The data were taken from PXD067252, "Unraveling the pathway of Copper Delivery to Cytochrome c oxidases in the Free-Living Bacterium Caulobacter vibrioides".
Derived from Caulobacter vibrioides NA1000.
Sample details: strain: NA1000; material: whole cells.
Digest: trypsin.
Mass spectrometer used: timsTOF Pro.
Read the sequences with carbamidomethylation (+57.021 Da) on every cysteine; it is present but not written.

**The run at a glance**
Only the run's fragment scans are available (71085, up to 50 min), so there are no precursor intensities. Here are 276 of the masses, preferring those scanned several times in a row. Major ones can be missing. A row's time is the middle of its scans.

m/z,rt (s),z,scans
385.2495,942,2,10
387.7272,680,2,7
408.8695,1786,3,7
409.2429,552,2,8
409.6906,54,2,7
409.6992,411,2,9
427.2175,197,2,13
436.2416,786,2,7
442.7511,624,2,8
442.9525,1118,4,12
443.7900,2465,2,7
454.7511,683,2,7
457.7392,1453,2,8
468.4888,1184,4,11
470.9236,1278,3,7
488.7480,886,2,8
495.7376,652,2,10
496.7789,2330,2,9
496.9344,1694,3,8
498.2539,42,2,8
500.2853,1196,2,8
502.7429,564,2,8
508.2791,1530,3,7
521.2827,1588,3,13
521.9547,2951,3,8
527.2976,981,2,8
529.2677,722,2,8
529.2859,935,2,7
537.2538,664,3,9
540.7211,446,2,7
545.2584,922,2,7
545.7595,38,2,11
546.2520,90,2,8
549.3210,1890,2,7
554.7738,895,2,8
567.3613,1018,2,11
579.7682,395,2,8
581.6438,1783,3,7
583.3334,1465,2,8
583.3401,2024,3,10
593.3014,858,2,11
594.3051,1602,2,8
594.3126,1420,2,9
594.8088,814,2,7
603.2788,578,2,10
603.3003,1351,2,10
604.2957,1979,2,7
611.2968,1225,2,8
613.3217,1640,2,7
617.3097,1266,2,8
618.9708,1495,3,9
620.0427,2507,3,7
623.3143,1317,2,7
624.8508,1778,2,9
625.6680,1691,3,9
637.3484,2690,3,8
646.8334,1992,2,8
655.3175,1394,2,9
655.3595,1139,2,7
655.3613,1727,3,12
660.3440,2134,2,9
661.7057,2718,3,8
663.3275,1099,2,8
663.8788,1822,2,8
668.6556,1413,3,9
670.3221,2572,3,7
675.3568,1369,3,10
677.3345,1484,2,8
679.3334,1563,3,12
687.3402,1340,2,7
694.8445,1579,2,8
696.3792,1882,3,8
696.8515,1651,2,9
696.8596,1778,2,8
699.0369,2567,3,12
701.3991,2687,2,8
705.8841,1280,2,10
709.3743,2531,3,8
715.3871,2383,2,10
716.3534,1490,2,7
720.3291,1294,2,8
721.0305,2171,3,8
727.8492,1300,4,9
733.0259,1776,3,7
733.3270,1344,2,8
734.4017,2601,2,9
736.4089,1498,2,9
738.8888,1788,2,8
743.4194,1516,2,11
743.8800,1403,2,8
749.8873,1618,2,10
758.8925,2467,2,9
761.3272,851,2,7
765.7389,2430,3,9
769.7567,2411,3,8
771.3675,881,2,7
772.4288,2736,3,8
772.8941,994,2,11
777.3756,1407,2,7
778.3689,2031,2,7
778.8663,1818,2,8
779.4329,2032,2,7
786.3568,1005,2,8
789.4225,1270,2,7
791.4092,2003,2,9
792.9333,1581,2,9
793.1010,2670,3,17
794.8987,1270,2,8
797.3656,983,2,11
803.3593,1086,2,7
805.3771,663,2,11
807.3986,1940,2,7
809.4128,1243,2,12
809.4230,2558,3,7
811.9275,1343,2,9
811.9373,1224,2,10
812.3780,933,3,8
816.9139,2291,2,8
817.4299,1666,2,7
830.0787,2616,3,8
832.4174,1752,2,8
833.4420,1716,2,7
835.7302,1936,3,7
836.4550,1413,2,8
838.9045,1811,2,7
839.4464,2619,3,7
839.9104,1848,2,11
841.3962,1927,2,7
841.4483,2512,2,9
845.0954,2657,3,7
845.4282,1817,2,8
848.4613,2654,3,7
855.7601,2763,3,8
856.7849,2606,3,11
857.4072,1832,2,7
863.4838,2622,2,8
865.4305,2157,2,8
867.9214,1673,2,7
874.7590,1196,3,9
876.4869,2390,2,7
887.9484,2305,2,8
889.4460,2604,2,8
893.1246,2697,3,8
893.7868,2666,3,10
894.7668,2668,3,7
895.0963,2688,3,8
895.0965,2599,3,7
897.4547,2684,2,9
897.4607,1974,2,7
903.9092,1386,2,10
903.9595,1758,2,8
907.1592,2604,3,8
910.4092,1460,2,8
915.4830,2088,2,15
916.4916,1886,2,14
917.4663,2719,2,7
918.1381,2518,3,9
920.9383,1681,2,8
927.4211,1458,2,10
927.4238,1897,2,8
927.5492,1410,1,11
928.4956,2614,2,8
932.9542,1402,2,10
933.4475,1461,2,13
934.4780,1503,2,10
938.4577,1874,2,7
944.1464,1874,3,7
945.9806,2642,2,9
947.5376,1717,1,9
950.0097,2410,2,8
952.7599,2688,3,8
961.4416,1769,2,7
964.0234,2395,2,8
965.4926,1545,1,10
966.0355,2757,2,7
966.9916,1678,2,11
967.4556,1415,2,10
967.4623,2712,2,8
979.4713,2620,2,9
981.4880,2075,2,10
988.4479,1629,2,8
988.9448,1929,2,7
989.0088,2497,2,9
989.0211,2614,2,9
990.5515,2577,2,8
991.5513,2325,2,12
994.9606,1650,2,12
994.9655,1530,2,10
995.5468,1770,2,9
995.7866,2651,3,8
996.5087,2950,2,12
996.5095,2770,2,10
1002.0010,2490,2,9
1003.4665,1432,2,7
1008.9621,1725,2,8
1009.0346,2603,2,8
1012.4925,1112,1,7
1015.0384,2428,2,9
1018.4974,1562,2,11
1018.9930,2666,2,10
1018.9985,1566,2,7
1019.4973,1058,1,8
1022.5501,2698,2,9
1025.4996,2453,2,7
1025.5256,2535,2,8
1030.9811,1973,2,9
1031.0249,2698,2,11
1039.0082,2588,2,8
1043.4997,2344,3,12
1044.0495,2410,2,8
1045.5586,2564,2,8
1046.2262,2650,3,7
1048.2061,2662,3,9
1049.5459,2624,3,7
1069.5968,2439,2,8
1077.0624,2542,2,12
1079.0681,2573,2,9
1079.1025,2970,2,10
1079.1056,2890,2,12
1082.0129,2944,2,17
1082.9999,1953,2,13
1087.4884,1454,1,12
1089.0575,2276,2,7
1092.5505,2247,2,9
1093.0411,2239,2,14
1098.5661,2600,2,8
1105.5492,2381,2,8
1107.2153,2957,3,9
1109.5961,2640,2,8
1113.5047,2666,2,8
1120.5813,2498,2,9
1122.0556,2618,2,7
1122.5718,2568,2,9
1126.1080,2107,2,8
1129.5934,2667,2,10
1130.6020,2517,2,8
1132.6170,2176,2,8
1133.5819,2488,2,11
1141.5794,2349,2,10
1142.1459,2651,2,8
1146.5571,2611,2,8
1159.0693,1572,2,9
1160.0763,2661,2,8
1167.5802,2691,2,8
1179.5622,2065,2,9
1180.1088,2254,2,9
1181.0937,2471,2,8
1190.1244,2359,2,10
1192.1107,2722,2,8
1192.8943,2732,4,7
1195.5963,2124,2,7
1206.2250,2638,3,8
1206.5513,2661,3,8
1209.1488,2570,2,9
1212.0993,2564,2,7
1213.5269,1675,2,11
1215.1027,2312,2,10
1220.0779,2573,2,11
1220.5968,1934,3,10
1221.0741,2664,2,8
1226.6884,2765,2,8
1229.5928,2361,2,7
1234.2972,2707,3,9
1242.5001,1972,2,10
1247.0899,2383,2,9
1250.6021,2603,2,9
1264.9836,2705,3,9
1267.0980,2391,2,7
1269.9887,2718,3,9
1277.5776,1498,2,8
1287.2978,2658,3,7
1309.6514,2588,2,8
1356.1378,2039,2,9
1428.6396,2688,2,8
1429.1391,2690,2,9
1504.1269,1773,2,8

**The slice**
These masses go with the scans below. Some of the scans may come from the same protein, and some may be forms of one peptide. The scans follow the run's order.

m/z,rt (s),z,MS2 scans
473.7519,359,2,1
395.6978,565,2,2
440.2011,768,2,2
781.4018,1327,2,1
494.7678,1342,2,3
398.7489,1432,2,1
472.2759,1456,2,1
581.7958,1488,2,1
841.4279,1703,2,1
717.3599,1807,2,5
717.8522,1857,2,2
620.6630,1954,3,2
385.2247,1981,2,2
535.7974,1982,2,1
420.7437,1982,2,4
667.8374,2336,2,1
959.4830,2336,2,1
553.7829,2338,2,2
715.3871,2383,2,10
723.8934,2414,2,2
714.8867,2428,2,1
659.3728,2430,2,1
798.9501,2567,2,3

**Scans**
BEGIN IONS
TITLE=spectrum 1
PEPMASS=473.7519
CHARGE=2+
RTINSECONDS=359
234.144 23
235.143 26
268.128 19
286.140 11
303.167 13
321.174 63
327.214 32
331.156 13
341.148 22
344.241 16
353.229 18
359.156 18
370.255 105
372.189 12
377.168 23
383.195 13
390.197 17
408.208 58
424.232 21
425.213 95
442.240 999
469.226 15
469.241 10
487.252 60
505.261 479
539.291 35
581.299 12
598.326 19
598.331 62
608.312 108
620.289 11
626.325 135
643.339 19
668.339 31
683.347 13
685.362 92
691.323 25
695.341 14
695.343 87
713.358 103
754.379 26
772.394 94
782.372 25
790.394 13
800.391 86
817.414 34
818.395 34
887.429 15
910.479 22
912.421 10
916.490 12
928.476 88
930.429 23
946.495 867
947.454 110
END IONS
Annotation: 234.144 [y(2)] | 321.174 [y(3)] | 408.208 [y(4)] | 505.261 [y(5)] | 620.289 [y(6)] | 691.323 [y(7)] | 790.394 [y(8)] | 327.214 [b(3)] | 442.240 [b(4)] | 539.291 [b(5)] | 626.325 [b(6)] | 713.358 [b(7)] | 800.391 [b(8)] | 303.167 [y(3)-H2O] | 390.197 [y(4)-H2O] | 487.252 [y(5)-H2O] | 424.232 [b(4)-H2O] | 425.213 [b(4)-NH3] | 608.312 [b(6)-H2O] | 695.343 [b(7)-H2O] | 782.372 [b(8)-H2O] | 598.331 [a(6)] | 685.362 [a(7)] | 772.394 [a(8)] | 946.495 [parent] | 286.140 [int. VAD] | 359.156 [int. PSSS] | 383.195 [int. VADP]
Proposed peptide: RVADPSSSK - 99%
Source protein: TonB-dependent receptor (CCNA_00028, A0A0H3C5S7)

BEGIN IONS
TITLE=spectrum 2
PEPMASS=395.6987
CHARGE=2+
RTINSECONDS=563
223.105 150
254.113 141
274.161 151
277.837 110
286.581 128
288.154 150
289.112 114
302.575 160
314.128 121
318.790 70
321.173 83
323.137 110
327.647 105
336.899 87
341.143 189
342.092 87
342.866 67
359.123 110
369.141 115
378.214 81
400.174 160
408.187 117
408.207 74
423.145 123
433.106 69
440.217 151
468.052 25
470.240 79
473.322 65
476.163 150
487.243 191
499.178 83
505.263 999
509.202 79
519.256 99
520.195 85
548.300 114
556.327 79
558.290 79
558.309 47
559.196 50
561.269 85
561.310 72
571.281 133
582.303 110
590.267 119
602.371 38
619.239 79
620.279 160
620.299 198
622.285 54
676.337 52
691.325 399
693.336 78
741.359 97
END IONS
Relative to scan 1, the neutral mass is about 156.11 Da lighter. Shared peaks include that scan's y(3), y(4), y(5), y(6) and y(7).
Annotation: 321.173 [y(3)] | 408.207 [y(4)] | 505.263 [y(5)] | 620.299 [y(6)] | 691.325 [y(7)] | 487.243 [y(5)-H2O]
Proposed peptide: VADPSSSK - 99%
Source protein: TonB-dependent receptor (CCNA_00028, A0A0H3C5S7)

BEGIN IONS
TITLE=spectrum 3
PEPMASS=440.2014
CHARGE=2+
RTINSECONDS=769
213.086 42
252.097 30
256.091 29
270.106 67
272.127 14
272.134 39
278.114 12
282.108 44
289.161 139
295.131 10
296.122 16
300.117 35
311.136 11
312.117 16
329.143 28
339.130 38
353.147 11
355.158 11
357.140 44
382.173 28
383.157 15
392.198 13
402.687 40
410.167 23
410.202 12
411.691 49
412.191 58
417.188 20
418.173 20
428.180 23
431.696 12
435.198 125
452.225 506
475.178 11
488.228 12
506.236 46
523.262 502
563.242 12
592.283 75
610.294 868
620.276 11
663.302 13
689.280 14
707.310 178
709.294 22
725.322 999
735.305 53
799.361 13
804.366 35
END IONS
Annotation: 289.161 [y(3)] | 452.225 [y(4)] | 523.262 [y(5)] | 610.294 [y(6)] | 725.322 [y(7)] | 411.691 [y(8)(2+)] | 270.106 [b(3)] | 357.140 [b(4)] | 428.180 [b(5)] | 272.134 [y(3)-NH3] | 435.198 [y(4)-NH3] | 506.236 [y(5)-NH3] | 592.283 [y(6)-H2O] | 707.310 [y(7)-H2O] | 804.366 [y(8)-H2O] | 402.687 [y(8)-H2O(2+)] | 252.097 [b(3)-H2O] | 339.130 [b(4)-H2O] | 410.167 [b(5)-H2O] | 329.143 [a(4)] | 213.086 [int. PD] | 278.114 [int. YGG] | 282.108 [int. PDS-H2O] | 300.117 [int. PDS]
Proposed peptide: GPDSAYGGR - 99%
Source protein: TonB-dependent receptor (CCNA_00028, A0A0H3C5S7)

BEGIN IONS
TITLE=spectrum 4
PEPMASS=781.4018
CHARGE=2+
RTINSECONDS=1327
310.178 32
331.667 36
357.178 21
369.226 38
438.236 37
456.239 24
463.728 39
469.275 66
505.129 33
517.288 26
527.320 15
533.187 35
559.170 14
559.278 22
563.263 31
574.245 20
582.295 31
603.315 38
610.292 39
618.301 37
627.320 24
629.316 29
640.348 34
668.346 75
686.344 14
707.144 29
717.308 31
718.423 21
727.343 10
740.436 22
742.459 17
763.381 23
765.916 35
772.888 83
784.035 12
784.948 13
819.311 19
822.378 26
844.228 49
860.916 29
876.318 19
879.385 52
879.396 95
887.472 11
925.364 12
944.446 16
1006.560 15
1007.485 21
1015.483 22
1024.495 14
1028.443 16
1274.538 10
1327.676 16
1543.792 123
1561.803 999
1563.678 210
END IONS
Annotation: 610.292 [y(6)] | 822.378 [y(8)] | 879.396 [y(9)] | 1007.485 [y(10)] | 603.315 [y(12)(2+)] | 357.178 [b(3)] | 456.239 [b(4)] | 740.436 [b(7)] | 438.236 [b(4)-H2O] | 772.888 [parent-NH3(2+)] | 1561.803 [parent]
Proposed peptide: QVEVVKGPDSAYGGR - 85%
Source protein: TonB-dependent receptor (CCNA_00028, A0A0H3C5S7)

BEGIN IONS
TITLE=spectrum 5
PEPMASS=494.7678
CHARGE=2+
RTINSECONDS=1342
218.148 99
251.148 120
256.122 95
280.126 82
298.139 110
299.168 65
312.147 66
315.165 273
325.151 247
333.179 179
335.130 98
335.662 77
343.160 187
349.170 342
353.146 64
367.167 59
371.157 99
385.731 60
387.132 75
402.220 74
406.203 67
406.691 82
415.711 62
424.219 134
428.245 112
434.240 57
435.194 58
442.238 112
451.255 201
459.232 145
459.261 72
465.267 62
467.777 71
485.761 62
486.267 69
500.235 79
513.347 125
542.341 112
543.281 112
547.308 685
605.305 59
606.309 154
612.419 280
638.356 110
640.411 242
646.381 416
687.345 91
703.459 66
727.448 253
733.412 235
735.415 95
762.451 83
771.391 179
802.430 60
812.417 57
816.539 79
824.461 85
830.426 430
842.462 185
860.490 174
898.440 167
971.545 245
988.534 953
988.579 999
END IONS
Annotation: 218.148 [y(2)] | 333.179 [y(3)] | 547.308 [y(5)] | 646.381 [y(6)] | 733.412 [y(7)] | 802.430 [y(8)] | 451.255 [y(9)(2+)] | 343.160 [b(4)] | 442.238 [b(5)] | 543.281 [b(6)] | 771.391 [b(8)] | 315.165 [y(3)-H2O] | 428.245 [y(4)-H2O] | 325.151 [b(4)-H2O] | 424.219 [b(5)-H2O] | 638.356 [b(7)-H2O] | 485.761 [parent-H2O(2+)] | 988.534 [parent] | 486.267 [parent-H2O(2+)+i]
Proposed peptide: SVS[Dehydrated]SVTIDAK - 55%; S[Dehydrated]VSSVTIDAK - 35%
Source protein: TonB-dependent receptor (CCNA_00028, A0A0H3C5S7)

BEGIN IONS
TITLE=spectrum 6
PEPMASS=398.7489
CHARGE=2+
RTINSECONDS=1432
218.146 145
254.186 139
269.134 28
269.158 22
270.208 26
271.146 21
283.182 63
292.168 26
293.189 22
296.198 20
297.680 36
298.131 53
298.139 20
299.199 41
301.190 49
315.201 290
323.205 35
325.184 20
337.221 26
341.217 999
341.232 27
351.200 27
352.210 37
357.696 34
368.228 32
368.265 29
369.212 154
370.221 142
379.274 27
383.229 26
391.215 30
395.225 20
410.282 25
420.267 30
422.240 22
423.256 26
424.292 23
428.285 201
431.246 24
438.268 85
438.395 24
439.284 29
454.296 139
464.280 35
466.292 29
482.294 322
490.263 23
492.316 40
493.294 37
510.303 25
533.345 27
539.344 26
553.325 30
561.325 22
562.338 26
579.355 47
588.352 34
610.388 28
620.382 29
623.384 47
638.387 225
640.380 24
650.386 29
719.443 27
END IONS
Annotation: 218.146 [y(2)] | 315.201 [y(3)] | 428.285 [y(4)] | 610.388 [y(6)] | 369.212 [b(4)] | 482.294 [b(5)] | 579.355 [b(6)] | 650.386 [b(7)] | 351.200 [b(4)-H2O] | 464.280 [b(5)-H2O] | 341.217 [a(4)]
Proposed peptide: SVT[Dehydrated]VIPAK - 60%; S[Dehydrated]VTVIPAK - 25%
Source protein: TonB-dependent receptor (CCNA_00028, A0A0H3C5S7)

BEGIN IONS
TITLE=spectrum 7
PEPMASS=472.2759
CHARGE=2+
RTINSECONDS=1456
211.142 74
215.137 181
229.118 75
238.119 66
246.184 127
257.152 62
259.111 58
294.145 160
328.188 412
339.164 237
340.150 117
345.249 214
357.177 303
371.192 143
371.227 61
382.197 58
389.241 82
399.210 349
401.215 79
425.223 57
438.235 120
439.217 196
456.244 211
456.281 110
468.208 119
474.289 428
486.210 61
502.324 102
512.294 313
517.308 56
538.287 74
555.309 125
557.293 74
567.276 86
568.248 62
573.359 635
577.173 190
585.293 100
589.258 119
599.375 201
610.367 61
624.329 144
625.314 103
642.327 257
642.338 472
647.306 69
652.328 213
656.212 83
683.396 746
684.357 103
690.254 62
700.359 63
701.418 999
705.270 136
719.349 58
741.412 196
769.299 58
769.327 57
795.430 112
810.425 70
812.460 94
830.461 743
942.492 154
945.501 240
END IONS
Annotation: 246.184 [y(2)] | 345.249 [y(3)] | 474.289 [y(4)] | 573.359 [y(5)] | 701.418 [y(6)] | 830.461 [y(7)] | 371.192 [b(3)] | 456.281 [y(4)-H2O] | 215.137 [a(2)] | 328.188 [int. VEV] | 339.164 [int. EQV-H2O] | 357.177 [int. EQV] | 456.244 [int. QVEV]
Proposed peptide: LEQVEVVK - 99%
Source protein: TonB-dependent receptor (CCNA_00028, A0A0H3C5S7)

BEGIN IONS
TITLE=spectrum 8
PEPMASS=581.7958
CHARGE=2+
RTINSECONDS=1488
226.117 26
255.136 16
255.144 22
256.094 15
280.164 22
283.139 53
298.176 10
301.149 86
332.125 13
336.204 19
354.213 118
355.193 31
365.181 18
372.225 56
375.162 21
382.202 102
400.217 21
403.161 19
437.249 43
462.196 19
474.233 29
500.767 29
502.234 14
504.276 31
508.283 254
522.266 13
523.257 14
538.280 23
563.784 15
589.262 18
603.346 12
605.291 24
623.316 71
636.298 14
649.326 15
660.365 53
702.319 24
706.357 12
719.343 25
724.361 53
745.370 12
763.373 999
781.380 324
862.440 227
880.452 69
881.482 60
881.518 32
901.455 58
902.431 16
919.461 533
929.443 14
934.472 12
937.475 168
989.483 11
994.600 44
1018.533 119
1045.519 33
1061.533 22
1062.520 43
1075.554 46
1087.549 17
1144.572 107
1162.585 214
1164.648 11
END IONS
Annotation: 437.249 [y(3)] | 508.283 [y(4)] | 623.316 [y(5)] | 706.357 [y(6)] | 763.373 [y(7)] | 862.440 [y(8)] | 919.461 [y(9)] | 1018.533 [y(10)] | 301.149 [b(4)] | 400.217 [b(5)] | 745.370 [y(7)-H2O] | 901.455 [y(9)-H2O] | 902.431 [y(9)-NH3] | 500.767 [y(10)-H2O(2+)] | 1087.549 [y(11)-H2O] | 226.117 [b(3)-H2O] | 283.139 [b(4)-H2O] | 382.202 [b(5)-H2O] | 522.266 [b(7)-H2O] | 372.225 [a(5)] | 1162.585 [parent] | 256.094 [int. GT[Dehydrated]D]
Proposed peptide: GSVGVGT[Dehydrated]DAYVR - 75%
Source protein: TonB-dependent receptor (CCNA_00028, A0A0H3C5S7), if the peptide is right

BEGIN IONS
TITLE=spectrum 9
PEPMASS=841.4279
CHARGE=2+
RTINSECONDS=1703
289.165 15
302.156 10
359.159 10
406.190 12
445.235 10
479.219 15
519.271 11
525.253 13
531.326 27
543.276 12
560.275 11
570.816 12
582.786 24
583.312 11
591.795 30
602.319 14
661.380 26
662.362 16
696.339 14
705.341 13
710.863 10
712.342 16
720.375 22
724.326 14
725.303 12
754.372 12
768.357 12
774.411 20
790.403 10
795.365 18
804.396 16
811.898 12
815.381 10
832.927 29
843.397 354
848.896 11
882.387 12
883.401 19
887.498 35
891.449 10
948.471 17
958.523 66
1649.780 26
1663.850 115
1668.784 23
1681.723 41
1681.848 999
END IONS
Annotation: 531.326 [y(5)] | 774.411 [y(7)] | 887.498 [y(8)] | 958.523 [y(9)] | 662.362 [y(12)(2+)] | 359.159 [b(4)] | 724.326 [b(7)] | 795.365 [b(8)] | 754.372 [b(15)(2+)] | 710.863 [y(13)-H2O(2+)] | 832.927 [parent-NH3(2+)] | 1681.848 [parent]
Proposed peptide: ATADLN[Deamidated]HALNESVAVR - 80%
Source protein: TonB-dependent receptor (CCNA_00028, A0A0H3C5S7), if the peptide is right

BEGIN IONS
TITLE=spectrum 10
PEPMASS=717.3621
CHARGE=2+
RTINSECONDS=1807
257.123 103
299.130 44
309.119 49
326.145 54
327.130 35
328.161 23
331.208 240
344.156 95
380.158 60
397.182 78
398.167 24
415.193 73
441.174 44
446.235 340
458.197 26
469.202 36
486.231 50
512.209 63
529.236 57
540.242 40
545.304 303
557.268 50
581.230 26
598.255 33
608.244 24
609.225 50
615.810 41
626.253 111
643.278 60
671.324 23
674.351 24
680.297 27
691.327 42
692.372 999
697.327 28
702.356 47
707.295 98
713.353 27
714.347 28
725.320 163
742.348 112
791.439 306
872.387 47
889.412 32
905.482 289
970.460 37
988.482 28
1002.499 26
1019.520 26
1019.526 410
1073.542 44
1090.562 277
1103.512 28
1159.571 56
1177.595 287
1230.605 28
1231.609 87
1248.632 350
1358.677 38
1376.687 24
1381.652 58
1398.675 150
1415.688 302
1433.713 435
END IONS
Annotation: 331.208 [y(3)] | 446.235 [y(4)] | 545.304 [y(5)] | 692.372 [y(6)] | 791.439 [y(7)] | 905.482 [y(8)] | 1019.526 [y(9)] | 1090.562 [y(10)] | 1177.595 [y(11)] | 1248.632 [y(12)] | 1376.687 [y(13)] | 257.123 [b(3)] | 344.156 [b(4)] | 415.193 [b(5)] | 529.236 [b(6)] | 643.278 [b(7)] | 742.348 [b(8)] | 889.412 [b(9)] | 988.482 [b(10)] | 1103.512 [b(11)] | 1002.499 [y(9)-NH3] | 1073.542 [y(10)-NH3] | 1231.609 [y(12)-NH3] | 615.810 [y(12)-H2O(2+)] | 1358.677 [y(13)-H2O] | 326.145 [b(4)-H2O] | 327.130 [b(4)-NH3] | 397.182 [b(5)-H2O] | 398.167 [b(5)-NH3] | 512.209 [b(6)-NH3] | 626.253 [b(7)-NH3] | 725.320 [b(8)-NH3] | 872.387 [b(9)-NH3] | 714.347 [a(8)] | 1433.713 [parent] | 328.161 [int. NNV]
Proposed peptide: GQASANNVFVDGVR - 99%
Source protein: TonB-dependent receptor (CCNA_00028, A0A0H3C5S7)

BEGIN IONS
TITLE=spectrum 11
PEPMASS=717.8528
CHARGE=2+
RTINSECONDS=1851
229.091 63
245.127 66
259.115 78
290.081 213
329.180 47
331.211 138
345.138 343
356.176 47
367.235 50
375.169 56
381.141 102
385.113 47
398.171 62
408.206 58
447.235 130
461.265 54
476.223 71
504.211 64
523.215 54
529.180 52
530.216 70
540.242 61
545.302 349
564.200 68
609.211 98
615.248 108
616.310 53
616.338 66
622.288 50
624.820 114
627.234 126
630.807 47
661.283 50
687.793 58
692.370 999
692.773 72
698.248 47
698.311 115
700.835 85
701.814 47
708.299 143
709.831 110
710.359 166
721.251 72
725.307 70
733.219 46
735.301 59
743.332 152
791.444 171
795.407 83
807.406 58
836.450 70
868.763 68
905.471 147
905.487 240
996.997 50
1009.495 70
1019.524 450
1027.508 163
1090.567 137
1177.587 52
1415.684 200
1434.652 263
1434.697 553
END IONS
Compared with scan 10, this peptide measures about 0.98 Da heavier. Shared peaks include scan 10's y(3), y(5), y(6), y(7), y(8), y(9), y(10) and y(11). Shifted by that mass: that scan's b(4) to 345.138, b(6) to 530.216, b(8) to 743.332.
Annotation: 331.211 [y(3)] | 545.302 [y(5)] | 692.370 [y(6)] | 791.444 [y(7)] | 905.487 [y(8)] | 1019.524 [y(9)] | 1090.567 [y(10)] | 1177.587 [y(11)] | 624.820 [y(12)(2+)] | 345.138 [b(4)] | 530.216 [b(6)] | 743.332 [b(8)] | 616.310 [y(12)-NH3(2+)] | 398.171 [b(5)-H2O] | 627.234 [b(7)-NH3] | 725.307 [b(8)-H2O] | 1434.697 [parent] | 229.091 [int. NN]
Proposed peptide: GQ[Deamidated]ASANNVFVDGVR - 98%
Source protein: TonB-dependent receptor (CCNA_00028, A0A0H3C5S7)

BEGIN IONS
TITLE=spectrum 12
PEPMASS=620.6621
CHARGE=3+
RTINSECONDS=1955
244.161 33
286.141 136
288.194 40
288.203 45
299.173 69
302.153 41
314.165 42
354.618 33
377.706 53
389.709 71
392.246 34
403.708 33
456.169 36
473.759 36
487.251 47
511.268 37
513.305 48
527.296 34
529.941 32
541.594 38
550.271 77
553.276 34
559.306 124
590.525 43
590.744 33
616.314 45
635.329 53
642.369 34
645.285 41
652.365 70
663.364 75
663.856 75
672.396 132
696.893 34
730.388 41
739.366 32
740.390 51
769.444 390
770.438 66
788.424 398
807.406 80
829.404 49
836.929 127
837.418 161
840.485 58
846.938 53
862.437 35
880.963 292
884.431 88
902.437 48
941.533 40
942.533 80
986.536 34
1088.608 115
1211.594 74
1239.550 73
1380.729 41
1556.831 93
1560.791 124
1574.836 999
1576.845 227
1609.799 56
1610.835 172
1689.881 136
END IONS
Annotation: 244.161 [y(2)] | 559.306 [y(5)] | 672.396 [y(6)] | 769.444 [y(7)] | 840.485 [y(8)] | 941.533 [y(9)] | 1088.608 [y(10)] | 652.365 [y(12)(2+)] | 1574.836 [y(15)] | 1689.881 [y(16)] | 880.963 [y(17)(2+)] | 286.141 [b(3)] | 730.388 [y(14)-H2O(2+)] | 1556.831 [y(15)-H2O] | 836.929 [y(16)-NH3(2+)] | 902.437 [b(9)-NH3] | 487.251 [int. PSSSK]
Proposed peptide: VADPSSSKFTAPLVDTPK - 99%
Source protein: TonB-dependent receptor (CCNA_00028, A0A0H3C5S7)

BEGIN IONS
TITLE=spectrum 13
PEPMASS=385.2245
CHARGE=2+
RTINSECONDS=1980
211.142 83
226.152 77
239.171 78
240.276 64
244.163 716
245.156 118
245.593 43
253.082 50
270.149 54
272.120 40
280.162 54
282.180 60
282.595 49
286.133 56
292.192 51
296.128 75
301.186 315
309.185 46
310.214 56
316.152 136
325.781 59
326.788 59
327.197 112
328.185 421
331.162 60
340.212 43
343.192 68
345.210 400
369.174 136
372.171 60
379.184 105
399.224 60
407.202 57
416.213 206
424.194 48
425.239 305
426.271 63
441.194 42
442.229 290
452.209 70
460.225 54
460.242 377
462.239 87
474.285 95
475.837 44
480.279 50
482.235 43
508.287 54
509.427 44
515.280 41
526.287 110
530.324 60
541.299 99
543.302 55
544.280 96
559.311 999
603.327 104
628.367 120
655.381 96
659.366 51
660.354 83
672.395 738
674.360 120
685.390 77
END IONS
Compared with scan 12, this peptide measures about 1090.53 Da lighter. Shared peaks include scan 12's y(2), y(5) and y(6).
Annotation: 244.163 [y(2)] | 345.210 [y(3)] | 460.242 [y(4)] | 559.311 [y(5)] | 280.162 [y(5)(2+)] | 672.395 [y(6)] | 211.142 [b(2)] | 310.214 [b(3)] | 425.239 [b(4)] | 526.287 [b(5)] | 327.197 [y(3)-H2O] | 328.185 [y(3)-NH3] | 442.229 [y(4)-H2O] | 541.299 [y(5)-H2O] | 316.152 [int. VDT]
Proposed peptide: PLVDTPK - 95%
Source protein: TonB-dependent receptor (CCNA_00028, A0A0H3C5S7)

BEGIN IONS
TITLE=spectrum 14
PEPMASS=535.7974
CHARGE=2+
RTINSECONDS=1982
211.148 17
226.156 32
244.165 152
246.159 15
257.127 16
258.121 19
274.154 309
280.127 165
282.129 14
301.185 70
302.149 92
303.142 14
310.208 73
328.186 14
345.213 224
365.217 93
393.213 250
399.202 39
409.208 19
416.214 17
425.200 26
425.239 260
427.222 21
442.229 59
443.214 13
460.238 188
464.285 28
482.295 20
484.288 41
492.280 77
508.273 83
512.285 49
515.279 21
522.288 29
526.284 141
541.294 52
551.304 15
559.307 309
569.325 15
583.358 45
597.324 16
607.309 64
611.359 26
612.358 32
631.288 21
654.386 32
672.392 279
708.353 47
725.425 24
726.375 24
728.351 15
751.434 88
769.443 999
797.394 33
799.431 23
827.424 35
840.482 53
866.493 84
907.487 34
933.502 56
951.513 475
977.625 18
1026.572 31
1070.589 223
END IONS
Against scan 13, the neutral mass is about 301.15 Da heavier. Shared peaks include that scan's y(2), y(3), y(4), y(5) and y(6). Shifted by that mass: scan 13's b(2) to 512.285 (b(5) here), b(3) to 611.359 (b(6) here), b(4) to 726.375 (b(7) here), b(5) to 827.424 (b(8) here).
Annotation: 244.165 [y(2)] | 345.213 [y(3)] | 460.238 [y(4)] | 559.307 [y(5)] | 672.392 [y(6)] | 769.443 [y(7)] | 840.482 [y(8)] | 302.149 [b(3)] | 399.202 [b(4)] | 512.285 [b(5)] | 611.359 [b(6)] | 726.375 [b(7)] | 827.424 [b(8)] | 226.156 [y(2)-H2O] | 328.186 [y(3)-NH3] | 442.229 [y(4)-H2O] | 443.214 [y(4)-NH3] | 541.294 [y(5)-H2O] | 654.386 [y(6)-H2O] | 751.434 [y(7)-H2O] | 274.154 [a(3)] | 484.288 [a(5)] | 583.358 [a(6)] | 799.431 [a(8)] | 1070.589 [parent] | 365.217 [int. T[Dehydrated]APL] | 425.239 [int. PLVD] | 526.284 [int. PLVDT]
Proposed peptide: FT[Dehydrated]APLVDTPK - 90%
Source protein: TonB-dependent receptor (CCNA_00028, A0A0H3C5S7)

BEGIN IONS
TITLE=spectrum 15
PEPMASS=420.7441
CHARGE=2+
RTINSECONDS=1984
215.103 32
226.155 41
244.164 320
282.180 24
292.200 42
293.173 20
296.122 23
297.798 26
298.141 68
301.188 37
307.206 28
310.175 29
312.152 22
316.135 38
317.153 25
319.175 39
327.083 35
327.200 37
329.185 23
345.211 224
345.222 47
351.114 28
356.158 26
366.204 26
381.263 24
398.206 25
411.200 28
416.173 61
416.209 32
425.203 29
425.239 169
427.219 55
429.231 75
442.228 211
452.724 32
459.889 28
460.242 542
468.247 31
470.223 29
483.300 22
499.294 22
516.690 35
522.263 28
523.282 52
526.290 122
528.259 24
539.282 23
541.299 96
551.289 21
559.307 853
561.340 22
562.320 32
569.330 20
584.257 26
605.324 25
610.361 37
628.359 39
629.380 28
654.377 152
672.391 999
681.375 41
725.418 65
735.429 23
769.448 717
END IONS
Relative to scan 13, the neutral mass is about 71.04 Da heavier. Shared peaks include that scan's y(2), y(3), y(4), y(5) and y(6). Shifted by that mass: scan 13's b(2) to 282.180 (b(3) here).
Annotation: 244.164 [y(2)] | 345.211 [y(3)] | 460.242 [y(4)] | 559.307 [y(5)] | 672.391 [y(6)] | 769.448 [y(7)] | 282.180 [b(3)] | 226.155 [y(2)-H2O] | 327.200 [y(3)-H2O] | 442.228 [y(4)-H2O] | 541.299 [y(5)-H2O] | 654.377 [y(6)-H2O] | 215.103 [int. VD] | 425.239 [int. PLVD] | 429.231 [int. LVDT]
Proposed peptide: APLVDTPK - 99%
Source protein: TonB-dependent receptor (CCNA_00028, A0A0H3C5S7)

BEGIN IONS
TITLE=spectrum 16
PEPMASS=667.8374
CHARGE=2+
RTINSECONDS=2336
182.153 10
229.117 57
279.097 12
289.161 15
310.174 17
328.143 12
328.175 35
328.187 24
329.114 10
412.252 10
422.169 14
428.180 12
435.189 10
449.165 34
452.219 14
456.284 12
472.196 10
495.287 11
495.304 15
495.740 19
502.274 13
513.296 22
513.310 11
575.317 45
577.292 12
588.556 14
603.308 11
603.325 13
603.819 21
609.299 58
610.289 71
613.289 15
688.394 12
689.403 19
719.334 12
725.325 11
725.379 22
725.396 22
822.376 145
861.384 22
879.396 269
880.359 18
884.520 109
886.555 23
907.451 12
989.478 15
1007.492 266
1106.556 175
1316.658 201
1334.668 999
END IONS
Relative to scan 4, this peptide measures about 227.13 Da lighter. The peaks in common include that scan's y(6), y(8), y(9), y(10) and y(12)(2+). Shifted by that mass: scan 4's b(4) to 229.117 (b(2) here), b(7) to 513.296 (b(5) here).
Annotation: 289.161 [y(3)] | 452.219 [y(4)] | 610.289 [y(6)] | 725.325 [y(7)] | 822.376 [y(8)] | 879.396 [y(9)] | 1007.492 [y(10)] | 1106.556 [y(11)] | 603.325 [y(12)(2+)] | 229.117 [b(2)] | 328.187 [b(3)] | 456.284 [b(4)] | 513.296 [b(5)] | 725.379 [b(7)] | 861.384 [y(9)-H2O] | 989.478 [y(10)-H2O] | 495.740 [y(10)-NH3(2+)] | 310.174 [b(3)-H2O] | 495.287 [b(5)-H2O] | 1334.668 [parent]
Proposed peptide: EVVKGPDSAYGGR - 99%
Source protein: TonB-dependent receptor (CCNA_00028, A0A0H3C5S7)

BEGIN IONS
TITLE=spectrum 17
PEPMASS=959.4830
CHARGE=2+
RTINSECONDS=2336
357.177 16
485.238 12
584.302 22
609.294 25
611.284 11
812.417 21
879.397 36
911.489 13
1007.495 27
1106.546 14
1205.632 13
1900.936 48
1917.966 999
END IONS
Relative to scan 4, this peptide measures about 356.16 Da heavier. Recurring here: that scan's y(9) and y(10). Shifted by that mass: that scan's b(4) to 812.417 (b(7) here).
Annotation: 879.397 [y(9)] | 1007.495 [y(10)] | 1106.546 [y(11)] | 1205.632 [y(12)] | 357.177 [b(3)] | 485.238 [b(4)] | 584.302 [b(5)] | 812.417 [b(7)] | 911.489 [b(8)] | 1917.966 [parent]
Proposed peptide: NLEQVEVVKGPDSAYGGR - 90%
Source protein: TonB-dependent receptor (CCNA_00028, A0A0H3C5S7)

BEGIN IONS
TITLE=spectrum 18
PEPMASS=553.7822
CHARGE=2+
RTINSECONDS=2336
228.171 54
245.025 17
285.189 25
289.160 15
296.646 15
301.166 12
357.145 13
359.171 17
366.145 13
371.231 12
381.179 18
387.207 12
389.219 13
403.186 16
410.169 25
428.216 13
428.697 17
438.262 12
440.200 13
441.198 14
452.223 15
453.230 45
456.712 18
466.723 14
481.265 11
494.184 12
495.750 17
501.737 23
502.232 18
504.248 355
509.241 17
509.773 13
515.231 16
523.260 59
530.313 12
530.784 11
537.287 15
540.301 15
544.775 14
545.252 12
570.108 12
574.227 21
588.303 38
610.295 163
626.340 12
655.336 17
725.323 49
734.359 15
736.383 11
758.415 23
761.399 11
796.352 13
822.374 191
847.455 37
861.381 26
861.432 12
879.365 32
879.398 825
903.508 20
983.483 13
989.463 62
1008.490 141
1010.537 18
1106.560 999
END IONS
Relative to scan 3, this peptide measures about 227.16 Da heavier. Shared peaks include that scan's y(3), y(4), y(5), y(6) and y(7). Moved by the same mass: that scan's b(5) to 655.336 (b(7) here).
Annotation: 289.160 [y(3)] | 452.223 [y(4)] | 523.260 [y(5)] | 610.295 [y(6)] | 725.323 [y(7)] | 822.374 [y(8)] | 879.398 [y(9)] | 440.200 [y(9)(2+)] | 504.248 [y(10)(2+)] | 228.171 [b(2)] | 285.189 [b(3)] | 655.336 [b(7)] | 466.723 [b(10)(2+)] | 296.646 [y(6)-H2O(2+)] | 861.381 [y(9)-H2O] | 989.463 [y(10)-H2O] | 544.775 [parent-H2O(2+)] | 1106.560 [parent]
Proposed peptide: VKGPDSAYGGR - 99%
Source protein: TonB-dependent receptor (CCNA_00028, A0A0H3C5S7)

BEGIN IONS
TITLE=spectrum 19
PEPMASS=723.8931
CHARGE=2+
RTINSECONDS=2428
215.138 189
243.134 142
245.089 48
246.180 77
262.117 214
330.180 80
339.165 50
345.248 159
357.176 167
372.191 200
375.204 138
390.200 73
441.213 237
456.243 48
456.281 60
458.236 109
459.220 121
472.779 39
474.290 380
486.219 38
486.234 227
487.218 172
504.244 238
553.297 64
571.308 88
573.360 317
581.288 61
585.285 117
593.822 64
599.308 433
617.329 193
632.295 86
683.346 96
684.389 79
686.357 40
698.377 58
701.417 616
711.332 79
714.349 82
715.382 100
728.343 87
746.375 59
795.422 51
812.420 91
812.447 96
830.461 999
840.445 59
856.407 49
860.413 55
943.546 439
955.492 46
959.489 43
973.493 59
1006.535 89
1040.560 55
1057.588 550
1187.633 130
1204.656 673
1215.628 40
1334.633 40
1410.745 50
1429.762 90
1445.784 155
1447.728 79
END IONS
Against scan 7, the neutral mass is about 503.23 Da heavier. Shared peaks include that scan's y(2), y(3), y(4), y(5), y(6) and y(7).
Annotation: 246.180 [y(2)] | 345.248 [y(3)] | 474.290 [y(4)] | 573.360 [y(5)] | 701.417 [y(6)] | 830.461 [y(7)] | 943.546 [y(8)] | 1057.588 [y(9)] | 1204.656 [y(10)] | 243.134 [b(2)] | 390.200 [b(3)] | 504.244 [b(4)] | 617.329 [b(5)] | 746.375 [b(6)] | 973.493 [b(8)] | 456.281 [y(4)-H2O] | 684.389 [y(6)-NH3] | 812.447 [y(7)-H2O] | 1040.560 [y(9)-NH3] | 1187.633 [y(10)-NH3] | 593.822 [y(10)-H2O(2+)] | 372.191 [b(3)-H2O] | 486.234 [b(4)-H2O] | 487.218 [b(4)-NH3] | 955.492 [b(8)-H2O] | 215.138 [a(2)] | 715.382 [parent-NH3(2+)] | 262.117 [int. FN] | 339.165 [int. NLE-H2O] | 357.176 [int. NLE] | 375.204 [int. IFN] | 456.243 [int. QVEV] | 486.219 [int. EQVE]
Proposed peptide: EIFNLEQVEVVK - 99%
Source protein: TonB-dependent receptor (CCNA_00028, A0A0H3C5S7)

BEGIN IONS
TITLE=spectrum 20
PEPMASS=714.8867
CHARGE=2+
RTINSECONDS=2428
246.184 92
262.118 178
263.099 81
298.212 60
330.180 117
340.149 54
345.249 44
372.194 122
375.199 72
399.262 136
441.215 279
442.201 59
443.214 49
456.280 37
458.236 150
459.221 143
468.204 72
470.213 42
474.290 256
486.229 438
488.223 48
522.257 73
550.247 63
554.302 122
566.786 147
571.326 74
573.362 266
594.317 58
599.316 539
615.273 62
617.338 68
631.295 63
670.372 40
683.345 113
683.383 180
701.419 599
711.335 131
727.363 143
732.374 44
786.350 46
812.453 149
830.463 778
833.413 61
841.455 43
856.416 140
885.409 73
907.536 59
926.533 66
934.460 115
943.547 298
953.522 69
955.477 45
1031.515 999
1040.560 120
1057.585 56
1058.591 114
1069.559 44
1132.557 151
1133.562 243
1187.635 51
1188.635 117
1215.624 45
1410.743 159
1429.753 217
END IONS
Relative to scan 19, the neutral mass is about 18.01 Da lighter. Shared peaks include that scan's y(2), y(3), y(4), y(5), y(6), y(7), y(8) and y(9). Moved by the same mass: that scan's b(3) to 372.194, b(4) to 486.229, b(5) to 599.316, b(8) to 955.477.
Annotation: 246.184 [y(2)] | 345.249 [y(3)] | 474.290 [y(4)] | 573.362 [y(5)] | 701.419 [y(6)] | 830.463 [y(7)] | 943.547 [y(8)] | 1057.585 [y(9)] | 372.194 [b(3)] | 486.229 [b(4)] | 599.316 [b(5)] | 856.416 [b(7)] | 955.477 [b(8)] | 456.280 [y(4)-H2O] | 812.453 [y(7)-H2O] | 926.533 [y(8)-NH3] | 1040.560 [y(9)-NH3] | 1187.635 [y(10)-NH3] | 594.317 [y(10)-NH3(2+)] | 711.335 [b(6)-NH3] | 458.236 [a(4)] | 571.326 [a(5)] | 262.118 [int. FN] | 375.199 [int. IFN]
Proposed peptide: [Glu->pyro-Glu]-EIFNLEQVEVVK - 75%
Source protein: TonB-dependent receptor (CCNA_00028, A0A0H3C5S7), if the peptide is right

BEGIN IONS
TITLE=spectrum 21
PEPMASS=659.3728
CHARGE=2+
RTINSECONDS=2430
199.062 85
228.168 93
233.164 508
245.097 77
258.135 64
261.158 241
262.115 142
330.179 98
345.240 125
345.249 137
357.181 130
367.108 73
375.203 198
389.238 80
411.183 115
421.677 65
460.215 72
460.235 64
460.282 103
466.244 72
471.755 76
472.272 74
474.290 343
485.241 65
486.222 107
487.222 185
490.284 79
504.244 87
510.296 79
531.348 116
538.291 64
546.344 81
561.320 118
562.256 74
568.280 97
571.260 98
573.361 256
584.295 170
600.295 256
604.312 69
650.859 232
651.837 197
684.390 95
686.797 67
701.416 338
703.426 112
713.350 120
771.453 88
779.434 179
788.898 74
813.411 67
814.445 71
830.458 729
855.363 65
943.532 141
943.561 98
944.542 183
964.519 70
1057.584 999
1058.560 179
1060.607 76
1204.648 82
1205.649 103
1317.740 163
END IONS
Relative to scan 19, the neutral mass is about 129.04 Da lighter. Recurring here: that scan's y(3), y(4), y(5), y(6), y(7), y(8), y(9) and y(10). Shifted by that mass: scan 19's b(3) to 261.158 (b(2) here), b(4) to 375.203 (b(3) here).
Annotation: 345.249 [y(3)] | 474.290 [y(4)] | 573.361 [y(5)] | 701.416 [y(6)] | 830.458 [y(7)] | 943.532 [y(8)] | 472.272 [y(8)(2+)] | 1057.584 [y(9)] | 1204.648 [y(10)] | 261.158 [b(2)] | 375.203 [b(3)] | 228.168 [y(2)-H2O] | 684.390 [y(6)-NH3] | 600.295 [b(5)-NH3] | 233.164 [a(2)] | 650.859 [parent-NH3(2+)] | 1317.740 [parent] | 262.115 [int. FN] | 504.244 [int. FNLE] | 1205.649 [y(10)+i]
Proposed peptide: IFNLEQVEVVK - 99%
Source protein: TonB-dependent receptor (CCNA_00028, A0A0H3C5S7)

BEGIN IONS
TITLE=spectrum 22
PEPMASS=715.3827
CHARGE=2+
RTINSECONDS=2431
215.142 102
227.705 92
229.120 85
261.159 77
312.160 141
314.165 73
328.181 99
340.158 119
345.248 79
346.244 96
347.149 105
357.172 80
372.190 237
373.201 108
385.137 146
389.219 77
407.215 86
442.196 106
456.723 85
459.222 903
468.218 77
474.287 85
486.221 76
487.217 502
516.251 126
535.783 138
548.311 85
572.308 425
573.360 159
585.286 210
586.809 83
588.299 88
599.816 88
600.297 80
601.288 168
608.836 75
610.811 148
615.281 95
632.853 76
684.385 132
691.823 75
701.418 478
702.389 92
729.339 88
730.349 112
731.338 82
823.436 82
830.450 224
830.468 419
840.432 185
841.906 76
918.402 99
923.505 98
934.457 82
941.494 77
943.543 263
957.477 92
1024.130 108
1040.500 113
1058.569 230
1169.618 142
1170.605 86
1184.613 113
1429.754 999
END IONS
Relative to scan 19, this peptide measures about 17.02 Da lighter. The peaks in common include that scan's y(3), y(4), y(5), y(6), y(7) and y(8). Moved by the same mass: that scan's b(4) to 487.217, b(5) to 600.297, b(6) to 729.339.
Annotation: 345.248 [y(3)] | 474.287 [y(4)] | 573.360 [y(5)] | 701.418 [y(6)] | 830.468 [y(7)] | 943.543 [y(8)] | 487.217 [b(4)] | 600.297 [b(5)] | 729.339 [b(6)] | 684.385 [y(6)-NH3] | 407.215 [y(7)-NH3(2+)] | 1169.618 [y(10)-H2O] | 1170.605 [y(10)-NH3] | 372.190 [b(3)-H2O] | 215.142 [a(2)] | 459.222 [a(4)] | 572.308 [a(5)] | 1429.754 [parent] | 486.221 [int. EQVE]
Proposed peptide: EIFN[Ammonia-loss]LEQVEVVK - 75%
Source protein: TonB-dependent receptor (CCNA_00028, A0A0H3C5S7), if the peptide is right

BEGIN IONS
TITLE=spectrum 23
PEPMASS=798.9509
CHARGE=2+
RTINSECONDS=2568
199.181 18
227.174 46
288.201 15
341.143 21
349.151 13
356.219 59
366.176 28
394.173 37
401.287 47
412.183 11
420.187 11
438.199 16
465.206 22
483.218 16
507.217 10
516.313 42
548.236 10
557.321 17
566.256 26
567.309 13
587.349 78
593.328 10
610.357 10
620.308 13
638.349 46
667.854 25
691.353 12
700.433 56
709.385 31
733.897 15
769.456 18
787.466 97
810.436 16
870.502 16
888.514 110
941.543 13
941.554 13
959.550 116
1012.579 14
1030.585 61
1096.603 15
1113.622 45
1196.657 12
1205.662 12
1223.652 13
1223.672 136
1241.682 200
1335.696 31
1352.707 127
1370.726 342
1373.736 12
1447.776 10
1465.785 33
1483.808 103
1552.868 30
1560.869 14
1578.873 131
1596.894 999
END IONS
Annotation: 288.201 [y(2)] | 401.287 [y(3)] | 516.313 [y(4)] | 587.349 [y(5)] | 700.433 [y(6)] | 787.466 [y(7)] | 888.514 [y(8)] | 959.550 [y(9)] | 1030.585 [y(10)] | 1113.622 [y(11)] | 557.321 [y(11)(2+)] | 1241.682 [y(12)] | 1370.726 [y(13)] | 1483.808 [y(14)] | 227.174 [b(2)] | 356.219 [b(3)] | 567.309 [b(5)] | 638.349 [b(6)] | 709.385 [b(7)] | 810.436 [b(8)] | 769.456 [y(7)-H2O] | 870.502 [y(8)-H2O] | 941.543 [y(9)-H2O] | 1012.579 [y(10)-H2O] | 1096.603 [y(11)-NH3] | 1223.672 [y(12)-H2O] | 1352.707 [y(13)-H2O] | 1465.785 [y(14)-H2O] | 733.897 [y(14)-NH3(2+)] | 199.181 [a(2)] | 610.357 [a(6)] | 1596.894 [parent] | 341.143 [int. EQT[Dehydrated]] | 412.183 [int. EQT[Dehydrated]A]
Proposed peptide: IIEQT[Dehydrated]AATSLADILR - 90%
Source protein: TonB-dependent receptor (CCNA_00028, A0A0H3C5S7)

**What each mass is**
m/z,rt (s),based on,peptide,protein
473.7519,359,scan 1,RVADPSSSK,TonB-dependent receptor (A0A0H3C5S7)
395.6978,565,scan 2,VADPSSSK,TonB-dependent receptor (A0A0H3C5S7)
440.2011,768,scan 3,GPDSAYGGR,TonB-dependent receptor (A0A0H3C5S7)
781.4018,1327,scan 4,QVEVVKGPDSAYGGR,TonB-dependent receptor (A0A0H3C5S7)
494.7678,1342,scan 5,SVS[Dehydrated]SVTIDAK (site uncertain),TonB-dependent receptor (A0A0H3C5S7)
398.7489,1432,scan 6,SVT[Dehydrated]VIPAK (site uncertain),TonB-dependent receptor (A0A0H3C5S7)
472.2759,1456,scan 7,LEQVEVVK,TonB-dependent receptor (A0A0H3C5S7)
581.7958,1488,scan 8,GSVGVGT[Dehydrated]DAYVR (uncertain),"TonB-dependent receptor (A0A0H3C5S7), if the peptide is right"
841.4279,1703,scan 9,ATADLN[Deamidated]HALNESVAVR (uncertain),"TonB-dependent receptor (A0A0H3C5S7), if the peptide is right"
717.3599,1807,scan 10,GQASANNVFVDGVR,TonB-dependent receptor (A0A0H3C5S7)
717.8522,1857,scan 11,GQ[Deamidated]ASANNVFVDGVR,TonB-dependent receptor (A0A0H3C5S7)
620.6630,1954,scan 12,VADPSSSKFTAPLVDTPK,TonB-dependent receptor (A0A0H3C5S7)
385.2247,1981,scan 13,PLVDTPK,TonB-dependent receptor (A0A0H3C5S7)
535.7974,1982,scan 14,FT[Dehydrated]APLVDTPK,TonB-dependent receptor (A0A0H3C5S7)
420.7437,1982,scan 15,APLVDTPK,TonB-dependent receptor (A0A0H3C5S7)
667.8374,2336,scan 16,EVVKGPDSAYGGR,TonB-dependent receptor (A0A0H3C5S7)
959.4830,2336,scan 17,NLEQVEVVKGPDSAYGGR,TonB-dependent receptor (A0A0H3C5S7)
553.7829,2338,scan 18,VKGPDSAYGGR,TonB-dependent receptor (A0A0H3C5S7)
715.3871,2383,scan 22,EIFN[Ammonia-loss]LEQVEVVK (uncertain),"TonB-dependent receptor (A0A0H3C5S7), if the peptide is right"
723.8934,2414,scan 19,EIFNLEQVEVVK,TonB-dependent receptor (A0A0H3C5S7)
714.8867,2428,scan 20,[Glu->pyro-Glu]-EIFNLEQVEVVK (uncertain),"TonB-dependent receptor (A0A0H3C5S7), if the peptide is right"
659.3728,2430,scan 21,IFNLEQVEVVK,TonB-dependent receptor (A0A0H3C5S7)
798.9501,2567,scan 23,IIEQT[Dehydrated]AATSLADILR,TonB-dependent receptor (A0A0H3C5S7)

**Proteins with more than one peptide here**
- Scans 1, 2, 3, 4, 5, 6, 7, 10, 11, 12, 13, 14, 15, 16, 17, 18, 19, 21 and 23: 18 peptides of TonB-dependent receptor (CCNA_00028, A0A0H3C5S7). These scans cover residues 54-105, 129-142 and 150-170 of its 773 residues. Scans 8, 9, 20 and 22 may belong here too.